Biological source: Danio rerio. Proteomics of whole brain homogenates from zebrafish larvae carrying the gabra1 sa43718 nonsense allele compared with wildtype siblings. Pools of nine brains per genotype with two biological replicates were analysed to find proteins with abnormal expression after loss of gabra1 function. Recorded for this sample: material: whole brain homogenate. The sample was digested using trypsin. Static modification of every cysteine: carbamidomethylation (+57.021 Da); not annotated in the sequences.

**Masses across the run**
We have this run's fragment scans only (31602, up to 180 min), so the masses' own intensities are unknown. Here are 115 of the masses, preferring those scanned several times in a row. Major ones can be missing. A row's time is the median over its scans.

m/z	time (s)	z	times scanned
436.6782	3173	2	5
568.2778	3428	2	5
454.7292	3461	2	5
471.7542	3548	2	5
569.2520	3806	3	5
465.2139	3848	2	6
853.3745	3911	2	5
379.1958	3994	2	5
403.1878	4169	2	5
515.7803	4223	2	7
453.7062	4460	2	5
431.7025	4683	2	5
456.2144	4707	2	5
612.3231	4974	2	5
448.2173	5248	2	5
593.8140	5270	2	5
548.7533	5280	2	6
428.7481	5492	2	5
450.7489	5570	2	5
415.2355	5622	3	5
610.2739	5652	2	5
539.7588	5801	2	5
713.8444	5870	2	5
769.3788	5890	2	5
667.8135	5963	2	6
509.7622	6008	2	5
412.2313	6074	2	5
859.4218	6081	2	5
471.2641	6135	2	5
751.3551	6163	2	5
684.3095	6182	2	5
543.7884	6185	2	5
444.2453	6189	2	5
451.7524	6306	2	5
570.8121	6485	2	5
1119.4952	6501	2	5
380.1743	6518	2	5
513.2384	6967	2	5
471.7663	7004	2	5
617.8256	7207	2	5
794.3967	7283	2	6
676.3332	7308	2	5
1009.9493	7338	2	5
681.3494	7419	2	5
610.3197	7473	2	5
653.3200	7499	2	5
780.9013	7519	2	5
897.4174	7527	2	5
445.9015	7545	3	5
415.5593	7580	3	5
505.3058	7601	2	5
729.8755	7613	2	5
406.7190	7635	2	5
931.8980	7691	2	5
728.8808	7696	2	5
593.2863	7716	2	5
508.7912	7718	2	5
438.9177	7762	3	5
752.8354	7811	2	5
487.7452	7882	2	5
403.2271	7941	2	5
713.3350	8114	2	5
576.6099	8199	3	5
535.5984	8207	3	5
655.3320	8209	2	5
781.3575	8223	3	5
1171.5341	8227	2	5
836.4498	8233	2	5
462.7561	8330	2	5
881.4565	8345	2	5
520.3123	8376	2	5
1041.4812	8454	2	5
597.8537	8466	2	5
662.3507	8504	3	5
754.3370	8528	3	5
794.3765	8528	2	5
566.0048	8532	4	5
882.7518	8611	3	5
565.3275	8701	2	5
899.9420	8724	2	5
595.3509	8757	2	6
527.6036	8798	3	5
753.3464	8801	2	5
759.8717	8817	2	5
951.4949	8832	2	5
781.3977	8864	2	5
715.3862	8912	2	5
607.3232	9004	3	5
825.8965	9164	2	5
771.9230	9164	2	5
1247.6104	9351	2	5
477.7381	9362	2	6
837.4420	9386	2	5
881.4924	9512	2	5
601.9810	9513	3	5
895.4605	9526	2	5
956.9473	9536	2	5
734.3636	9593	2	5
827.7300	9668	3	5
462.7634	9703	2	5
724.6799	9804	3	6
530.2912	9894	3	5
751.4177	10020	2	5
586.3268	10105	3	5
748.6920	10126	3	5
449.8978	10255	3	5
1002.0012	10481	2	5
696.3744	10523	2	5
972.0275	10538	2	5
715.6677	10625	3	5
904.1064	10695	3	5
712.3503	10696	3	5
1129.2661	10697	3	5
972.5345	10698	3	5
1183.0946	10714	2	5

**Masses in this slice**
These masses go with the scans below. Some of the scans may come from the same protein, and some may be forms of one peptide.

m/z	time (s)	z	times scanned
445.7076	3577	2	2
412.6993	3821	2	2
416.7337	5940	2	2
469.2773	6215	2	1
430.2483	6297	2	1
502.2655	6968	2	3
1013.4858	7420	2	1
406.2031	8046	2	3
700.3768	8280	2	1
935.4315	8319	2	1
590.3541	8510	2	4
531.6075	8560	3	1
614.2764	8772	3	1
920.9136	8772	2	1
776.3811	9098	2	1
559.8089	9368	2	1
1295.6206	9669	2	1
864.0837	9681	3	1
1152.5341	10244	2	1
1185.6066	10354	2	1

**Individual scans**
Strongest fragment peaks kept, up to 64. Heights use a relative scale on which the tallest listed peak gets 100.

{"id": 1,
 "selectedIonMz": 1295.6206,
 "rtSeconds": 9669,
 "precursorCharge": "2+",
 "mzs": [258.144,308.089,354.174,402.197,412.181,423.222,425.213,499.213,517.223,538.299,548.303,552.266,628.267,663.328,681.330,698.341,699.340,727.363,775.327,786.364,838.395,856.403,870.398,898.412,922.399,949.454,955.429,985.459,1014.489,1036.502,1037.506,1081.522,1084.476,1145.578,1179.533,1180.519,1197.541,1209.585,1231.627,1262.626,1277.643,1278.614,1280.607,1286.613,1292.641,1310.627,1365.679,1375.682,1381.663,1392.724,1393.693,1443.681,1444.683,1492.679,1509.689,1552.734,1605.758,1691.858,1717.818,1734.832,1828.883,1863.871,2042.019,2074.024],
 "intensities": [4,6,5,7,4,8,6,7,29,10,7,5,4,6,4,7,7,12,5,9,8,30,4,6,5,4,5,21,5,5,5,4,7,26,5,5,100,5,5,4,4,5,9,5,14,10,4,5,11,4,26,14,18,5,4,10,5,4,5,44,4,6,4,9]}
Labelled peaks: y(2)-H2O = 258.144, int PQQ = 354.174, b(4) = 402.197, int PDAQ = 412.181, y(3) = 423.222, int PQQA = 425.213, b(5)-H2O = 499.213, b(5) = 517.223, int PQQAI = 538.299, y(4) = 552.266, y(5)-H2O = 681.330, y(5) = 699.340, b(7) = 727.363, y(6) = 786.364, b(8)-H2O = 838.395, b(8) = 856.403, y(8) = 985.459, y(18)++ = 1037.506, b(10) = 1081.522, y(10)-H2O = 1179.533, y(10)-NH3 = 1180.519, y(10) = 1197.541, b(11) = 1209.585, b(12) = 1280.607, prec-H2O++ = 1286.613, y(11) = 1310.627, b(13)-H2O = 1375.682, y(12) = 1381.663, b(13) = 1393.693, y(13)-NH3 = 1492.679, b(15) = 1605.758, y(15)-NH3 = 1717.818, y(15) = 1734.832, y(16) = 1863.871, y(18) = 2074.024
Interpretation: GTKDDPIEPQQAIPDAQSFEFEK (firm, 99%)
Likely interfering peptide: YGPLSGGEHGELVFPSGLQDTTQAK (2+, m/z 1294.64): y(5) = 548.303, y(6) = 663.328, b(10) = 955.429, y(11) = 1145.578, y(12) = 1292.641, b(14) = 1443.681

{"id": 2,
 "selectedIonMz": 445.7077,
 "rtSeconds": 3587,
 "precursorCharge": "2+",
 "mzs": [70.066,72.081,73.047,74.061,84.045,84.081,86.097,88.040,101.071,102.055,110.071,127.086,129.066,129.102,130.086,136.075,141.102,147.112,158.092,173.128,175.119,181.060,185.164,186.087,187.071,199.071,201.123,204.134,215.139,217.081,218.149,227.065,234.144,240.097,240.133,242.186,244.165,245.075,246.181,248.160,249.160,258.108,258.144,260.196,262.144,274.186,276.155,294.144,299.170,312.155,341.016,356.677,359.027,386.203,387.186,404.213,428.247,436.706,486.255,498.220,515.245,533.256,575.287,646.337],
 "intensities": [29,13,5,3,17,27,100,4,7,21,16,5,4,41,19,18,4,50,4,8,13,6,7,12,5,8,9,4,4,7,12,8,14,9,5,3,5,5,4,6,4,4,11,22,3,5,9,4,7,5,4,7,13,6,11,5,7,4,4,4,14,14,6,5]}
Labelled peaks: immonium E-H2O = 84.045, immonium K-NH3 = 84.081, immonium L/I = 86.097, immonium D = 88.040, immonium Q = 101.071, a(1) = 102.055, y(1)-H2O = 129.102, y(1)-NH3 = 130.086, y(1) = 147.112, a(2) = 217.081, b(2)-H2O = 227.065, int EQ-H2O = 240.097, b(2) = 245.075, int EQ = 258.108, y(2)-H2O = 258.144, y(2) = 276.155, y(3)-H2O = 386.203, y(3)-NH3 = 387.186, y(3) = 404.213, prec-H2O++ = 436.706, y(4)-H2O = 515.245, y(4) = 533.256, y(5) = 646.337
Interpretation: EDIEQEK (firm, 99%)

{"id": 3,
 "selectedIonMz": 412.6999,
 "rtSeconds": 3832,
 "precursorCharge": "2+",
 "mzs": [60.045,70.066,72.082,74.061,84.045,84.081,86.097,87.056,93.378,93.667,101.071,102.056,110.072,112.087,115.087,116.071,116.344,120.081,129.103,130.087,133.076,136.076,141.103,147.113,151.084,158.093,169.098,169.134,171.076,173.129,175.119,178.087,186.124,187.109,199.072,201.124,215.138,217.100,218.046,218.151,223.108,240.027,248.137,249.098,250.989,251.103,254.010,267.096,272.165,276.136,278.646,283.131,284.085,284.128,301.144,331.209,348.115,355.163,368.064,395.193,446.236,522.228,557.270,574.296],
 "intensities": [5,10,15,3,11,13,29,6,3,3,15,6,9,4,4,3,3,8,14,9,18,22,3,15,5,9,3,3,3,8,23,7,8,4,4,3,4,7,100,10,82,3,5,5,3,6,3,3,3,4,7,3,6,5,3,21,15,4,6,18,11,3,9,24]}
Labelled peaks: a(1) = 60.045, immonium V = 72.082, immonium Q-NH3 = 84.045, immonium Q = 101.071, immonium R-NH3 = 112.087, immonium Y = 136.076, y(1)-NH3 = 158.093, y(1) = 175.119, a(2) = 223.108, b(2) = 251.103, y(5)-H2O++ = 278.646, y(3) = 331.209, y(4) = 446.236, y(5)-NH3 = 557.270, y(5) = 574.296
Interpretation: SYQDGVR (fair, 70%) or another sequence or form (speculative, 30%)

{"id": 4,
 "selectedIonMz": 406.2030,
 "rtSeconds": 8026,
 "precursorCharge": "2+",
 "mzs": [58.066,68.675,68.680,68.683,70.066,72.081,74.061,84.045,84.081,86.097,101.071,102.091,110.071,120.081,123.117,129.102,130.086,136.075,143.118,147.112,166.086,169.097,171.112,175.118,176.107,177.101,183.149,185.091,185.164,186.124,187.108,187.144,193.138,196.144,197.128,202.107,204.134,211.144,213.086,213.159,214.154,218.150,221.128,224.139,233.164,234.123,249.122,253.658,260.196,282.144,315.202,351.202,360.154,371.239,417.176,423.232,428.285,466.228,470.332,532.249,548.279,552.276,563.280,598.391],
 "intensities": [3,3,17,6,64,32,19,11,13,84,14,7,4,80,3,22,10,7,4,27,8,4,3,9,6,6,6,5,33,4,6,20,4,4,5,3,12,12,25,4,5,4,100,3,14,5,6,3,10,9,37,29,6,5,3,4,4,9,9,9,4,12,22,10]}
Labelled peaks: immonium P = 70.066, a(1) = 74.061, immonium K-NH3 = 84.081, immonium F = 120.081, y(1)-H2O = 129.102, y(1)-NH3 = 130.086, y(1) = 147.112, int PD-CO = 185.091, y(2)-H2O = 186.124, y(2)-NH3 = 187.108, y(2) = 204.134, int PD = 213.086, a(2) = 221.128, b(2) = 249.122, y(5)++ = 282.144, y(3) = 351.202, int FPD = 360.154, int PDFG = 417.176, y(4) = 466.228, y(5) = 563.280
Interpretation: TFPDFGK (firm, 99%)

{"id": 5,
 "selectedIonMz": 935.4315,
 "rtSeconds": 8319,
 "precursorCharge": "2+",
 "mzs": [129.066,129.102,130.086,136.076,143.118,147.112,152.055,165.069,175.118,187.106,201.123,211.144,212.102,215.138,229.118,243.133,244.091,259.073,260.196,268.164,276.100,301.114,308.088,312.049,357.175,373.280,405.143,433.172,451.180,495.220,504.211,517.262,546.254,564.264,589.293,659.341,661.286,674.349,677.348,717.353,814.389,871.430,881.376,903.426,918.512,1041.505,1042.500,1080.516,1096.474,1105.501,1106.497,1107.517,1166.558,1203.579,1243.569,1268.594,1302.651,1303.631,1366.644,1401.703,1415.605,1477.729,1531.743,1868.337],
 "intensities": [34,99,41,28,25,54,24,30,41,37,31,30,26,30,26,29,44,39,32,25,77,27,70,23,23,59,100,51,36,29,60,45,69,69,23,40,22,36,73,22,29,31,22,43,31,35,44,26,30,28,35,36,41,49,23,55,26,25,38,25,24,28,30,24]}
Labelled peaks: y(1)-H2O = 129.102, y(1)-NH3 = 130.086, y(1) = 147.112, b(2)-CH4SO = 212.102, b(2)-NH3 = 259.073, b(2) = 276.100, b(3) = 405.143, y(5) = 495.220, b(4) = 504.211, prec-CH4SO++ = 903.426, y(12)-CH4SO = 1203.579, y(13)-CH4SO = 1302.651, y(13) = 1366.644
Interpretation: M[+15.9949]QEVVSTLQIDDGSGM[+15.9949]K (good, 90%)

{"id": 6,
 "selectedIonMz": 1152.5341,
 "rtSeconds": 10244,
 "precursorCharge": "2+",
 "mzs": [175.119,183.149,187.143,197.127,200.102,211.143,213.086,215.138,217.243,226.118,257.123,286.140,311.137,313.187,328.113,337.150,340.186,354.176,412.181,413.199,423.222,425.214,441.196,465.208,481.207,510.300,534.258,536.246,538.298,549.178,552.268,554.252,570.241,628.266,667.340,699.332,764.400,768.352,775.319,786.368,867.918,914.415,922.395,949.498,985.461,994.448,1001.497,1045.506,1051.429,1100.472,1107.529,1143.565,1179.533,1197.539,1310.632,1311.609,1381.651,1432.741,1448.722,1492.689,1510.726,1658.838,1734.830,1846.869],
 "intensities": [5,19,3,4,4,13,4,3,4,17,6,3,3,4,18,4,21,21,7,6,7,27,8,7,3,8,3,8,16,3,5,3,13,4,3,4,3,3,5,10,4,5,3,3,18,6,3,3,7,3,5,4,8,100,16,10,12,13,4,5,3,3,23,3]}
Against scan 1, this peptide measures about 286.17 Da lighter. The peaks in common include scan 1's y(4), y(5), y(6), y(8), y(10), y(11), y(12) and y(15). Moved by the same mass: scan 1's b(7) to 441.196 (b(4) here), b(8) to 570.241 (b(5) here), b(12) to 994.448 (b(9) here), b(13) to 1107.529 (b(10) here).
Labelled peaks: int PI-CO = 183.149, int QA = 200.102, int PI = 211.143, int DP = 213.086, int PQ = 226.118, int QQ = 257.123, int QAI = 313.187, b(3) = 328.113, int PIE = 340.186, int PQQ = 354.176, int PDAQ = 412.181, a(4) = 413.199, y(3) = 423.222, int PQQA = 425.214, b(4) = 441.196, y(4)-H2O = 534.258, int PQQAI = 538.298, y(4) = 552.268, b(5) = 570.241, y(5) = 699.332, y(6)-H2O = 768.352, y(6) = 786.368, y(15)++ = 867.918, y(7) = 914.415, y(8) = 985.461, b(9) = 994.448, b(10) = 1107.529, y(10)-H2O = 1179.533, y(10) = 1197.539, y(11) = 1310.632, y(12) = 1381.651, y(13)-NH3 = 1492.689, y(15) = 1734.830
Interpretation: DDPIEPQQAIPDAQSFEFEK (firm, 98%)

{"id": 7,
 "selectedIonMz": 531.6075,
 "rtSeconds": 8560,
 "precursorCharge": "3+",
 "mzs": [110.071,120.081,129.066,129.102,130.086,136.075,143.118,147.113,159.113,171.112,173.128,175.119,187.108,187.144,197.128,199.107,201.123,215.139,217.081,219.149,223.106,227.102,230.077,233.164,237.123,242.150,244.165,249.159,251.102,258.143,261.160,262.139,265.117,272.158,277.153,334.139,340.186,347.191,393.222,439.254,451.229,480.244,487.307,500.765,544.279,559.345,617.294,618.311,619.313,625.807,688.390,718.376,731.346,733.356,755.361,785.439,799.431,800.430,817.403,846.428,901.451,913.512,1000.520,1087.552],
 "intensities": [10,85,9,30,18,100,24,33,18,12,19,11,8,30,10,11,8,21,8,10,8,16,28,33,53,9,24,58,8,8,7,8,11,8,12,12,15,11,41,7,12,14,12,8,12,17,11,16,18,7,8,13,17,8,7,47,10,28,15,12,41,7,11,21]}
Labelled peaks: immonium H = 110.071, immonium F = 120.081, b(2) = 129.066, y(1)-H2O = 129.102, y(1)-NH3 = 130.086, immonium Y = 136.075, y(1) = 147.113, b(3) = 242.150, y(2) = 262.139, int GLT = 272.158, int FAD = 334.139, y(8)++ = 451.229, y(4) = 480.244, y(9)++ = 500.765, y(10)++ = 544.279, y(11)++ = 625.807, y(6) = 731.346, y(8) = 901.451, y(9) = 1000.520, y(10) = 1087.552
Interpretation: AGLTYSVGINHFADK (firm, 99%)
Likely interfering peptide: YLPELVAEK (2+, m/z 531.30): b(2) = 277.153, y(3) = 347.191, y(5) = 559.345, y(6) = 688.390, y(7) = 785.439

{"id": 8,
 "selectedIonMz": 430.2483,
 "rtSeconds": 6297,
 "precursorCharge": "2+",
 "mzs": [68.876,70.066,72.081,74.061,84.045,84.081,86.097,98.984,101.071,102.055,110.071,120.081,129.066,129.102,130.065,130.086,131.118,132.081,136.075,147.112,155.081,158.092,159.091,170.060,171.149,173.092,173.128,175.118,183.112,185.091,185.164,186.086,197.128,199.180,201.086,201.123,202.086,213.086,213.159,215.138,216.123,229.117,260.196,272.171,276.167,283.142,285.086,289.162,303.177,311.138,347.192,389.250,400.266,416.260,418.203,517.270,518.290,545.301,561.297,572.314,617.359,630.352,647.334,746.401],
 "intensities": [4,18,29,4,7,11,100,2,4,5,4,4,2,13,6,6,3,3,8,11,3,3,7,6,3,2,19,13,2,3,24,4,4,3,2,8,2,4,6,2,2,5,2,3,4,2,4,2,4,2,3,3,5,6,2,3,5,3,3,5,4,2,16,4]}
Labelled peaks: immonium V = 72.081, immonium T = 74.061, immonium E-H2O = 84.045, immonium L/I = 86.097, immonium E = 102.055, y(1)-NH3 = 158.092, y(1) = 175.118, a(2) = 185.164, int LT-H2O = 197.128, int VE-CO = 201.123, b(2) = 213.159, int LT = 215.138, int VE = 229.117, y(2) = 276.167, y(3) = 389.250, y(4) = 518.290, y(5) = 647.334, y(6) = 746.401
Interpretation: IVEELTR (good, 90%)

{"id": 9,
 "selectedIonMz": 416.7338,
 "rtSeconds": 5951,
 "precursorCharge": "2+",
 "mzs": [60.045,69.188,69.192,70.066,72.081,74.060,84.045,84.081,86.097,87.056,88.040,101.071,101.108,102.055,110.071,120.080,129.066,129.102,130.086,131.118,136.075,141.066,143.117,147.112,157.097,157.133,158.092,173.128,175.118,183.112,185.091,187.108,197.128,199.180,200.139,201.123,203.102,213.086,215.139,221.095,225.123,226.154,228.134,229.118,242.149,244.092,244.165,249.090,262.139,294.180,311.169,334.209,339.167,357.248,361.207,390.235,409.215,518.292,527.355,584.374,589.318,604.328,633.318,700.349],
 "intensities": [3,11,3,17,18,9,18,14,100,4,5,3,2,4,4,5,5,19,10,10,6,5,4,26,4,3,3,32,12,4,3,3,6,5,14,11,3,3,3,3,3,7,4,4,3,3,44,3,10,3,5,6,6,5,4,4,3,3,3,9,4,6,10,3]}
Labelled peaks: immonium P = 70.066, immonium T = 74.060, immonium K-NH3 = 84.081, immonium L/I = 86.097, immonium K = 101.108, y(1)-H2O = 129.102, y(1)-NH3 = 130.086, y(1) = 147.112, b(2)-CH4SO = 185.091, a(2) = 221.095, y(2)-H2O = 226.154, int GGL = 228.134, y(2) = 244.165, b(2) = 249.090, y(7)-H2O++ = 334.209, y(3) = 357.248, y(5) = 527.355, y(6) = 584.374
Interpretation: M[+15.9949]TGGLLPK (firm, 98%)

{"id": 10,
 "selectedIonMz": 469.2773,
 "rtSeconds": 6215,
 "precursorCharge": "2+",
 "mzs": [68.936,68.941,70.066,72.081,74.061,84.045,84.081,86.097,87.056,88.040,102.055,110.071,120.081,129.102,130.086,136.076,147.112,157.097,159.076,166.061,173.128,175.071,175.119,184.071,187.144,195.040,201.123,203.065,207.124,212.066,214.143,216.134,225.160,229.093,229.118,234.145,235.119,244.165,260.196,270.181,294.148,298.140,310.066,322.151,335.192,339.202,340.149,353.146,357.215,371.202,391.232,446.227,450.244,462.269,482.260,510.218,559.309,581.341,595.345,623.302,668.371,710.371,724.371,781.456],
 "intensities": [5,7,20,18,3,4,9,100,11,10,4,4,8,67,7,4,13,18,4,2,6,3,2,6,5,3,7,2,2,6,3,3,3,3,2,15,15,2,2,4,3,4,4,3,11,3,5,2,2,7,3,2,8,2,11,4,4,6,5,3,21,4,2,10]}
Labelled peaks: immonium P = 70.066, immonium V = 72.081, immonium K-NH3 = 84.081, immonium L/I = 86.097, immonium H = 110.071, a(2) = 129.102, y(1)-NH3 = 130.086, y(1) = 147.112, b(2) = 157.097, int LS-CO = 173.128, int LS = 201.123, int PH-CO = 207.124, y(2)-H2O = 216.134, y(2) = 234.145, int PH = 235.119, b(3) = 270.181, int PHS = 322.151, b(4)-H2O = 339.202, b(4) = 357.215, y(3) = 371.202, y(7)++ = 391.232, y(4)-H2O = 450.244, y(5) = 581.341, y(6) = 668.371, y(7) = 781.456
Interpretation: GVLSLPHSK (firm, 99%)
Likely interfering peptide: NNDLFTSK (2+, m/z 469.73): b(2) = 229.093, y(3) = 335.192, y(4) = 482.260, y(5) = 595.345, y(6) = 710.371

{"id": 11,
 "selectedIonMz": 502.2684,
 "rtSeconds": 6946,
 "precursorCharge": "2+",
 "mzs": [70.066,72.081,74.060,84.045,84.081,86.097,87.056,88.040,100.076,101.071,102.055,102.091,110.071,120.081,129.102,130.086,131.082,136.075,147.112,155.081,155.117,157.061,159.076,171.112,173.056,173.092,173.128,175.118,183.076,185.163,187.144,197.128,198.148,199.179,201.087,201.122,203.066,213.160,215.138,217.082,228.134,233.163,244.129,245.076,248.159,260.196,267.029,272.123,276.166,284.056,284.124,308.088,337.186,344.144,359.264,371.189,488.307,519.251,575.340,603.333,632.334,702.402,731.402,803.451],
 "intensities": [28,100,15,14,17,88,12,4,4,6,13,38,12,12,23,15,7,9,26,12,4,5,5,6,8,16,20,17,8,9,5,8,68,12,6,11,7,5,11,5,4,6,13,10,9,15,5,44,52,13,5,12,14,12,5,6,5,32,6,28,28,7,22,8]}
Labelled peaks: immonium V = 72.081, immonium T = 74.060, immonium E-H2O = 84.045, immonium K-NH3 = 84.081, immonium L/I = 86.097, immonium D = 88.040, a(1) = 102.055, y(1)-H2O = 129.102, y(1)-NH3 = 130.086, y(1) = 147.112, a(2) = 173.092, b(2)-H2O = 183.076, b(2) = 201.087, y(2) = 260.196, b(3)-H2O = 284.124, int VDE = 344.144, y(3) = 359.264, y(4) = 488.307, y(5) = 603.333, y(6) = 702.402, y(7) = 803.451
Interpretation: EATVDEVIK (firm, 99%)

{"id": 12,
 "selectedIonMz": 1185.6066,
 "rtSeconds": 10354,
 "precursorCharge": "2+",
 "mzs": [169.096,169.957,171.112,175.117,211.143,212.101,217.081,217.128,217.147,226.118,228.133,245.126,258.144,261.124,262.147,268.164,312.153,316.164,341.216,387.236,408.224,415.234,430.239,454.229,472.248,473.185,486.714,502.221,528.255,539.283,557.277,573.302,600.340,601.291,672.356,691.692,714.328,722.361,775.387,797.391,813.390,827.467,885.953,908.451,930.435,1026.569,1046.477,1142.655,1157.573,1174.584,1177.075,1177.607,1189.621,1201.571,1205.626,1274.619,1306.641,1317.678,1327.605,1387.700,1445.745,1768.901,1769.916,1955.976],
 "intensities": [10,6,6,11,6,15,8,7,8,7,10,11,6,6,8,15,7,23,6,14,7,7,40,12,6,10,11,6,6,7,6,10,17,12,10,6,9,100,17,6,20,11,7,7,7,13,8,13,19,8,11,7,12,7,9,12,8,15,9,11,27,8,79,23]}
Labelled peaks: y(1) = 175.117, a(2) = 217.128, int AVG = 228.133, b(2) = 245.126, y(2) = 262.147, int PAV = 268.164, b(3) = 316.164, a(4) = 387.236, b(4) = 415.234, y(4) = 430.239, int EPNI = 454.229, b(5) = 472.248, y(6) = 600.340, b(6) = 601.291, y(8) = 827.467, b(9)-NH3 = 908.451, y(10) = 1026.569, prec-NH3++ = 1177.075, y(11) = 1189.621, y(12) = 1317.678, b(12)-NH3 = 1327.605, y(13) = 1445.745, y(16) = 1769.916, y(18) = 1955.976
Interpretation: FPAVGEPNIQQYAQNLGLPASR (good, 90%)

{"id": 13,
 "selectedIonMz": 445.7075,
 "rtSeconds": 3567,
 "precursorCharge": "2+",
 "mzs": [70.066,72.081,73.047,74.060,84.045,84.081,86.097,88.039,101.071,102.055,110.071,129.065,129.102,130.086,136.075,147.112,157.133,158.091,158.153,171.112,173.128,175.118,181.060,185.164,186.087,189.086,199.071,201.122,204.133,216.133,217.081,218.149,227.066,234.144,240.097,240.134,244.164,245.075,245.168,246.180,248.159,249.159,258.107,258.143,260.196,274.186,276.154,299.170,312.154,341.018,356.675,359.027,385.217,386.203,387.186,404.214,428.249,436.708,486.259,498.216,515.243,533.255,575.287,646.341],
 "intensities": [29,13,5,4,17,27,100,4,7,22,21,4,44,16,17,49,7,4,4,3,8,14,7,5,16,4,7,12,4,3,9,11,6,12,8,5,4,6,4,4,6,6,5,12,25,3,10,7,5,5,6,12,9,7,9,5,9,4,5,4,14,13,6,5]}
Same precursor as scan 2 and at about the same time. Recurring here: that scan's b(2), y(1), y(2), y(3), y(4) and y(5).
Labelled peaks: immonium E-H2O = 84.045, immonium K-NH3 = 84.081, immonium L/I = 86.097, immonium D = 88.039, immonium Q = 101.071, a(1) = 102.055, y(1)-H2O = 129.102, y(1)-NH3 = 130.086, y(1) = 147.112, a(2) = 217.081, b(2)-H2O = 227.066, b(2) = 245.075, y(2)-H2O = 258.143, y(2) = 276.154, y(3)-H2O = 386.203, y(3)-NH3 = 387.186, y(3) = 404.214, prec-H2O++ = 436.708, y(4)-H2O = 515.243, y(4) = 533.255, y(5) = 646.341
Interpretation: EDIEQEK (firm, 99%)

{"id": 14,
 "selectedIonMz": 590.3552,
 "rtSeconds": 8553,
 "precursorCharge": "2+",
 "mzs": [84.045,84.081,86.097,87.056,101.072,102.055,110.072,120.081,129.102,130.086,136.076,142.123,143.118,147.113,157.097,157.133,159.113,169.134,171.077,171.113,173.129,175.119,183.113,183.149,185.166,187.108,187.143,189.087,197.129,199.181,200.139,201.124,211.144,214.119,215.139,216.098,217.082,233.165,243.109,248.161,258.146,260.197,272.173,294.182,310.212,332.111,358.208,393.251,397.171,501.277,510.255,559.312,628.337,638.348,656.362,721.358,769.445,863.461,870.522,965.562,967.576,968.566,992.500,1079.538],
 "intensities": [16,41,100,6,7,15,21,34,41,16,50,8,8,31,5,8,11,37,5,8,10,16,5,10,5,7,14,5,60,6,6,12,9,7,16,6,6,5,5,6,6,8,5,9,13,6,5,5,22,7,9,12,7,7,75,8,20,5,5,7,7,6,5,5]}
Labelled peaks: immonium K-NH3 = 84.081, immonium L/I = 86.097, y(1)-H2O = 129.102, y(1)-NH3 = 130.086, y(1) = 147.113, int LP-CO = 183.149, a(2) = 187.143, b(2)-H2O = 197.129, int LP = 211.144, b(2) = 215.139, y(2) = 260.197, b(3)-H2O = 294.182, int PVL = 310.212, b(4)-H2O = 393.251, int PPSD = 397.171, int PPSDI = 510.255, y(5) = 559.312, y(6)-H2O = 638.348, y(6) = 656.362, y(7) = 769.445, y(9) = 965.562
Interpretation: ITPVLPPSDIK (firm, 99%)

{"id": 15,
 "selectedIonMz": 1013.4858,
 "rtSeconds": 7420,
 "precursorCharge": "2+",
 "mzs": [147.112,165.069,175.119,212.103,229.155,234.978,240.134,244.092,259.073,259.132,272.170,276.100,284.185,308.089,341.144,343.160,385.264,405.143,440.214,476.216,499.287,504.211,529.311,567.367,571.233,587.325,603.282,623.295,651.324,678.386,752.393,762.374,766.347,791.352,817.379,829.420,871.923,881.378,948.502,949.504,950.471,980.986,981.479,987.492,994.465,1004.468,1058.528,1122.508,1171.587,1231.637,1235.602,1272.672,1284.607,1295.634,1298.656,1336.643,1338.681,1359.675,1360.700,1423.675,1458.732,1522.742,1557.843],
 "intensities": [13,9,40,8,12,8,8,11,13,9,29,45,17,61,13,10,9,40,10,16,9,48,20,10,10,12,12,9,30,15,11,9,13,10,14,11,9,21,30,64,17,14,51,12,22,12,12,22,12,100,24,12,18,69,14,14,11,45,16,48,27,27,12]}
Against scan 5, this peptide measures about 156.11 Da heavier. Recurring here: scan 5's b(2), b(3) and b(4). Moved by the same mass: that scan's y(5) to 651.324 (y(6) here), y(13) to 1522.742 (y(14) here).
Labelled peaks: y(1) = 175.119, b(2)-CH4SO = 212.103, b(2)-NH3 = 259.073, b(2) = 276.100, b(3)-CH4SO = 341.144, b(3) = 405.143, b(4)-CH4SO = 440.214, a(4) = 476.216, b(4) = 504.211, y(6)-CH4SO = 587.325, b(5) = 603.282, y(6) = 651.324, y(7) = 766.347, b(7) = 791.352, y(8)-CH4SO = 817.379, y(8) = 881.378, prec-CH4SO++ = 981.479, y(9) = 994.465, prec-H2O++ = 1004.468, y(10) = 1122.508, y(11) = 1235.602, y(12) = 1336.643, y(13)-CH4SO = 1359.675, y(13) = 1423.675, y(14) = 1522.742
Interpretation: M[+15.9949]QEVVSTLQIDDGSGM[+15.9949]KR (firm, 99%)

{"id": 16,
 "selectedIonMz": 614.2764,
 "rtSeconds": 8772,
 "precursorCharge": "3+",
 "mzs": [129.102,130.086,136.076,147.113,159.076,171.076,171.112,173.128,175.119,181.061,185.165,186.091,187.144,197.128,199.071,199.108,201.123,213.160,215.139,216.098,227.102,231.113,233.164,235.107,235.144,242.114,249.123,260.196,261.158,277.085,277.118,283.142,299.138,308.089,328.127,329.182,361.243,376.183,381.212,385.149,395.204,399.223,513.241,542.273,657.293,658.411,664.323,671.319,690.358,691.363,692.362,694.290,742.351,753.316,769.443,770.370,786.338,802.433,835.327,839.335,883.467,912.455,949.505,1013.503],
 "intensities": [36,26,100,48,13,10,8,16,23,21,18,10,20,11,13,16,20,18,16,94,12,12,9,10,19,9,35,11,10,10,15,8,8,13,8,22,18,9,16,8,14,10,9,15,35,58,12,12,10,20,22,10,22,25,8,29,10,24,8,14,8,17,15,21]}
Labelled peaks: y(1)-H2O = 129.102, y(1)-NH3 = 130.086, y(1) = 147.113, a(2) = 249.123, b(2) = 277.118, y(3) = 376.183, y(4) = 513.241, y(6) = 657.293, y(8) = 883.467
Interpretation: FEM[+15.9949]EGFNSLLGSHNDK (good, 90%)

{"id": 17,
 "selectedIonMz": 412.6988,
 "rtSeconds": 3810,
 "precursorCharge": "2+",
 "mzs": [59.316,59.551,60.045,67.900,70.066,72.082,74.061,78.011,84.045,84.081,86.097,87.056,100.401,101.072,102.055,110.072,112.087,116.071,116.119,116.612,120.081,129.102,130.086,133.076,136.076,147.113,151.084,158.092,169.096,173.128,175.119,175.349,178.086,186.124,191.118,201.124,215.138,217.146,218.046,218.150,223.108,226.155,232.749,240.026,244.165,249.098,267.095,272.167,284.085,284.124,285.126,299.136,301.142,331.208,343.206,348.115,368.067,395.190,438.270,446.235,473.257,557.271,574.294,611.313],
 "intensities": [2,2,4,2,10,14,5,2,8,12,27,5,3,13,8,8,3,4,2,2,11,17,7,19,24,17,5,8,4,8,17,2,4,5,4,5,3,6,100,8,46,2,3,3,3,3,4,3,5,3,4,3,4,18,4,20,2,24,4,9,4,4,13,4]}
Labelled peaks: a(1) = 60.045, immonium V = 72.082, immonium Q-NH3 = 84.045, immonium Q = 101.072, immonium R-NH3 = 112.087, immonium Y = 136.076, y(1)-NH3 = 158.092, y(1) = 175.119, a(2) = 223.108, y(3) = 331.208, y(4) = 446.235, y(5)-NH3 = 557.271, y(5) = 574.294
Interpretation: SYQDGVR (fair, 70%) or another sequence or form (speculative, 30%)

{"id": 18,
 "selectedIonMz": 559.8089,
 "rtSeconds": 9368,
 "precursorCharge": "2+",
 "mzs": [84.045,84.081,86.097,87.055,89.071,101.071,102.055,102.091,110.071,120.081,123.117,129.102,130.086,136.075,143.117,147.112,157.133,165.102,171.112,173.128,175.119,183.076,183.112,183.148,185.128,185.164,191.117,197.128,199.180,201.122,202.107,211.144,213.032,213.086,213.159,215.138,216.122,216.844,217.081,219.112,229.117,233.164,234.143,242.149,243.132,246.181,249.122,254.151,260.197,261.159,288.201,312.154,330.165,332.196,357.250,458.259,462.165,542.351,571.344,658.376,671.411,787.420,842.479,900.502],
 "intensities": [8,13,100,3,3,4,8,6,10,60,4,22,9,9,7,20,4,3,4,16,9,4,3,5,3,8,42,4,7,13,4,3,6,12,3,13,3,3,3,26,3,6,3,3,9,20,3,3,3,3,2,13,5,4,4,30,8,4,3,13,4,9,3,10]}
Labelled peaks: immonium E-H2O = 84.045, immonium K-NH3 = 84.081, immonium L/I = 86.097, immonium E = 102.055, immonium F = 120.081, y(1)-H2O = 129.102, y(1)-NH3 = 130.086, y(1) = 147.112, int SL-CO = 173.128, int SL-H2O = 183.112, int LP-CO = 183.148, a(2) = 191.117, int SL = 201.122, int LP = 211.144, int PD = 213.086, int LE-CO = 215.138, int ES = 217.081, b(2) = 219.112, int FL-CO = 233.164, int LE = 243.132, y(2) = 246.181, int FL = 261.159, int PDV = 312.154, int LES = 330.165, b(3) = 332.196, y(4) = 458.259, y(5) = 571.344, y(6) = 658.376, y(7) = 787.420, y(8) = 900.502
Interpretation: AFLESLPDVK (firm, 99%)

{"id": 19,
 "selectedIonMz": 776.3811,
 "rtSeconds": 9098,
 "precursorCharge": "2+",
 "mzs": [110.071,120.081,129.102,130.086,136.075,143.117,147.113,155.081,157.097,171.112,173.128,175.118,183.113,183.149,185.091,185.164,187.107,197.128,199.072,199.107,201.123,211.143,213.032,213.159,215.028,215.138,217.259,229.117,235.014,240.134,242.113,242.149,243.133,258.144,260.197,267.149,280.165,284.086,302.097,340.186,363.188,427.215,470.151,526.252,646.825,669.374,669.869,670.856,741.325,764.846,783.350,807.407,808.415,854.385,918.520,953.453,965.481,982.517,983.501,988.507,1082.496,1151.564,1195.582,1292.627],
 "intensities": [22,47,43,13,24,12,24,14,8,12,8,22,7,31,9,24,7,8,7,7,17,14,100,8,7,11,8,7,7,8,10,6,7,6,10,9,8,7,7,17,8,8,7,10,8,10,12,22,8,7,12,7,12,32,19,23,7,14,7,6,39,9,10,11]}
Labelled peaks: y(1)-H2O = 129.102, y(1)-NH3 = 130.086, immonium Y = 136.075, y(1) = 147.113, b(2)-H2O = 155.081, b(3)-H2O = 242.113, y(2)-H2O = 258.144, int PIE = 340.186, y(3) = 363.188, int SPIE = 427.215, y(4) = 526.252, y(11)++ = 646.825, y(6) = 783.350, y(7) = 854.385, y(8) = 953.453, y(9) = 1082.496, y(10) = 1195.582, y(11) = 1292.627
Interpretation: ATSPIEVAEQYSEK (firm, 99%)

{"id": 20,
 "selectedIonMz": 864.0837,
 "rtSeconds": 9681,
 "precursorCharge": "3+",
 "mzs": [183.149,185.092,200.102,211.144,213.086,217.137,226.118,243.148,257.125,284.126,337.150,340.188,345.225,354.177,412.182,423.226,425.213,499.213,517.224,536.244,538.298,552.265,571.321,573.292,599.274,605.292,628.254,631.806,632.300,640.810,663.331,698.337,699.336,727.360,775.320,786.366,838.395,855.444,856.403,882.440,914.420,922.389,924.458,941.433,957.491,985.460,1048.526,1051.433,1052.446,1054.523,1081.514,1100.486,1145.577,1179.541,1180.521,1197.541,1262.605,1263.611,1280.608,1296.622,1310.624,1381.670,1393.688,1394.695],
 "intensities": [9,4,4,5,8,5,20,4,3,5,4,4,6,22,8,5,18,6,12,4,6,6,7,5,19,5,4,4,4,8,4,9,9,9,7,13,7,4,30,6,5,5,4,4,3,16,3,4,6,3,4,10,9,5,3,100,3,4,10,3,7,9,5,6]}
Same neutral mass as scan 1, at another charge and at about the same time. Recurring here: scan 1's y(3), y(4), y(5), y(6), y(8), y(10), y(11) and y(12).
Labelled peaks: int PI-CO = 183.149, int DP-CO = 185.092, int QA = 200.102, int PI = 211.144, int DP = 213.086, int PQ = 226.118, int QQ = 257.125, int PDA = 284.126, int PIE = 340.188, int PQQ = 354.177, int PDAQ = 412.182, y(3) = 423.226, int PQQA = 425.213, b(5)-H2O = 499.213, b(5) = 517.224, int PQQAI = 538.298, y(4) = 552.265, y(10)++ = 599.274, b(11)++ = 605.292, b(12)-H2O++ = 631.806, b(12)-NH3++ = 632.300, b(12)++ = 640.810, y(5) = 699.336, b(7) = 727.360, y(6) = 786.366, b(8)-H2O = 838.395, b(8) = 856.403, y(7) = 914.420, y(8) = 985.460, b(10) = 1081.514, y(9) = 1100.486, y(10)-NH3 = 1180.521, y(10) = 1197.541, b(12)-H2O = 1262.605, b(12)-H2O isotope = 1263.611, b(12) = 1280.608, y(11) = 1310.624, y(12) = 1381.670, b(13) = 1393.688, b(13) isotope = 1394.695
Interpretation: GTKDDPIEPQQAIPDAQSFEFEK (firm, 99%)

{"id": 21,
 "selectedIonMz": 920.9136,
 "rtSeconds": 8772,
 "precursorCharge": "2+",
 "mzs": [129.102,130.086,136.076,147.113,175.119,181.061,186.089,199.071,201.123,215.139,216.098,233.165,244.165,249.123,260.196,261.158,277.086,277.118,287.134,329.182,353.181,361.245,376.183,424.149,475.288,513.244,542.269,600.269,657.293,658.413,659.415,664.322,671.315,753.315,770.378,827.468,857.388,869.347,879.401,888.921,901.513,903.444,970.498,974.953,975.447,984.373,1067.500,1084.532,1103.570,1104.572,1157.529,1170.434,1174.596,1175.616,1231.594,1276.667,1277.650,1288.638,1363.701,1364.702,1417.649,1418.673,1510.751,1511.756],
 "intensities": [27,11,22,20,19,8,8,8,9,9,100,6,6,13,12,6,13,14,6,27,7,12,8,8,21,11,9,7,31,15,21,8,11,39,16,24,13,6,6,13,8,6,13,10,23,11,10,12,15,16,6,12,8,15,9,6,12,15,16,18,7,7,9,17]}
The same neutral mass as scan 16, in a different charge state and at about the same time. The peaks in common include scan 16's b(2), y(1), y(3), y(4) and y(6).
Labelled peaks: y(1)-H2O = 129.102, y(1)-NH3 = 130.086, y(1) = 147.113, a(2) = 249.123, b(2) = 277.118, y(3) = 376.183, b(3) = 424.149, y(4) = 513.244, y(5) = 600.269, y(6) = 657.293, y(7) = 770.378, y(9) = 970.498, y(10)-NH3 = 1067.500, y(10) = 1084.532, y(11) = 1231.594, y(12) = 1288.638, y(13) = 1417.649
Interpretation: FEM[+15.9949]EGFNSLLGSHNDK (firm, 99%)

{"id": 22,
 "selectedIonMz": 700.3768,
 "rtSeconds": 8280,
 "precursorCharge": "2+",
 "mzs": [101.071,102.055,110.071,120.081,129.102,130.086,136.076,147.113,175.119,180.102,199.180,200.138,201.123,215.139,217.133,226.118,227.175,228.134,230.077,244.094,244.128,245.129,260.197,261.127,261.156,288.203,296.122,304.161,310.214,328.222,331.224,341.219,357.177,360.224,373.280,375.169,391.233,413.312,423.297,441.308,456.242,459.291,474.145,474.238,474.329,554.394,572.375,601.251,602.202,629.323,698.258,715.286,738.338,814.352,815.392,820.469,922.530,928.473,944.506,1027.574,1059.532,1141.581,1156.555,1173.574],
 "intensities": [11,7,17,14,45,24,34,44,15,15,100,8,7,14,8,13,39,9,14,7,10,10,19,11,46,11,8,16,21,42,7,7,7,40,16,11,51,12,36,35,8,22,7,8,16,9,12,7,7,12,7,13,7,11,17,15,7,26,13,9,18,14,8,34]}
Labelled peaks: immonium Q = 101.071, immonium E = 102.055, y(1)-H2O = 129.102, y(1)-NH3 = 130.086, y(1) = 147.113, a(2) = 199.180, b(2) = 227.175, y(2)-NH3 = 244.128, y(2) = 261.156, b(3) = 341.219, int DQL = 357.177, y(3) = 360.224, b(4) = 456.242, y(4) = 459.291, int NDED = 474.145, y(5) = 572.375, y(8) = 944.506, y(9) = 1059.532, y(10)-NH3 = 1156.555, y(10) = 1173.574
Interpretation: LLNDEDQLVVNK (firm, 99%)
Likely interfering peptide: IM[+15.9949]NVIGEPIDER (2+, m/z 701.36): y(1) = 175.119, b(2) = 261.127, y(2) = 304.161, b(3) = 375.169, b(4) = 474.238, y(5) = 629.323, y(7) = 815.392, y(8) = 928.473, y(10) = 1141.581

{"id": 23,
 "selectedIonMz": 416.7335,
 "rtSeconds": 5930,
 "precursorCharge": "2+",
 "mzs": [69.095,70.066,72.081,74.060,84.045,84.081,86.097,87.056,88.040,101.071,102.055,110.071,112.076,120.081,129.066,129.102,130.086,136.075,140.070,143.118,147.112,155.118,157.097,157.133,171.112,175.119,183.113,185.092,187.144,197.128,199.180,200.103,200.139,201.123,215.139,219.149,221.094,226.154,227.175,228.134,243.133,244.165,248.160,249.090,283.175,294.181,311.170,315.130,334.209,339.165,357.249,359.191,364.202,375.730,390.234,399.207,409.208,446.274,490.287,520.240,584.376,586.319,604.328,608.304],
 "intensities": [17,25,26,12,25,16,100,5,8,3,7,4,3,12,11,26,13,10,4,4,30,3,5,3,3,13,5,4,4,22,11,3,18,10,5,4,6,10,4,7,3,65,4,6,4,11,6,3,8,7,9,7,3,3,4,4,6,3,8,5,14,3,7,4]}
The same precursor as scan 9 and at about the same time. Recurring here: scan 9's b(2), y(1), y(2), y(3) and y(6).
Labelled peaks: immonium P = 70.066, immonium T = 74.060, immonium K-NH3 = 84.081, immonium L/I = 86.097, y(1)-H2O = 129.102, y(1)-NH3 = 130.086, y(1) = 147.112, b(2)-CH4SO = 185.092, a(2) = 221.094, y(2)-H2O = 226.154, int GGL = 228.134, y(2) = 244.165, b(2) = 249.090, y(7)-H2O++ = 334.209, y(3) = 357.249, y(6) = 584.376
Interpretation: M[+15.9949]TGGLLPK (firm, 99%)

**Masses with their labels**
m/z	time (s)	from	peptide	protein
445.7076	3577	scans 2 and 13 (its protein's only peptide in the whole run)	EDIEQEK	tmsb1 (rests on one peptide)
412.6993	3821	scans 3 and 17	SYQDGVR (uncertain)	jupa, if the peptide is right
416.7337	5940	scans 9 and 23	M[+15.9949]TGGLLPK	Uncharacterized protein LOC641325 precursor (A8E4Z6)
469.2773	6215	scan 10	GVLSLPHSK	Uncharacterized protein LOC641325 precursor (A8E4Z6)
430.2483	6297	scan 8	IVEELTR	ddb1
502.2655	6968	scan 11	EATVDEVIK	ddb1
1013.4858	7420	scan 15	M[+15.9949]QEVVSTLQIDDGSGM[+15.9949]KR	ddb1
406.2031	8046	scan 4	TFPDFGK	Uncharacterized protein LOC641325 precursor (A8E4Z6)
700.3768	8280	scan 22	LLNDEDQLVVNK	jupa
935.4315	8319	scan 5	M[+15.9949]QEVVSTLQIDDGSGM[+15.9949]K	ddb1
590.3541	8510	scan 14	ITPVLPPSDIK	a variant or close relative of Uncharacterized protein LOC641325 precursor (A8E4Z6)
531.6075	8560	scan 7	AGLTYSVGINHFADK	Uncharacterized protein LOC641325 precursor (A8E4Z6)
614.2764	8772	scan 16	FEM[+15.9949]EGFNSLLGSHNDK	Uncharacterized protein LOC641325 precursor (A8E4Z6)
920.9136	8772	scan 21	FEM[+15.9949]EGFNSLLGSHNDK	Uncharacterized protein LOC641325 precursor (A8E4Z6)
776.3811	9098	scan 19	ATSPIEVAEQYSEK	ogt.1
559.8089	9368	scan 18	AFLESLPDVK	ogt.1
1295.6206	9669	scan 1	GTKDDPIEPQQAIPDAQSFEFEK	Uncharacterized protein LOC641325 precursor (A8E4Z6)
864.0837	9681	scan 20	GTKDDPIEPQQAIPDAQSFEFEK	Uncharacterized protein LOC641325 precursor (A8E4Z6)
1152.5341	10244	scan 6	DDPIEPQQAIPDAQSFEFEK	Uncharacterized protein LOC641325 precursor (A8E4Z6)
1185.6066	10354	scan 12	FPAVGEPNIQQYAQNLGLPASR	ogt.1

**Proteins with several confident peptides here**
- Scans 1, 4, 6, 7, 9, 10, 14, 16, 20, 21 and 23: 8 peptides of Uncharacterized protein LOC641325 precursor (zgc:158580, A8E4Z6) or of its close relatives.
- Scans 5, 8, 11 and 15: 4 peptides of DNA damage-binding protein 1 isoform X1 (ddb1, A0AC58HT31). These scans cover residues 1105-1138 of its 1140 residues.
- Scans 12, 18 and 19: 3 peptides of UDP-N-acetylglucosamine--peptide N-acetylglucosaminyltransferase 110 kDa subunit (ogt.1, Q5GA12). These scans cover residues 672-685, 733-742 and 882-903 of its 1052 residues.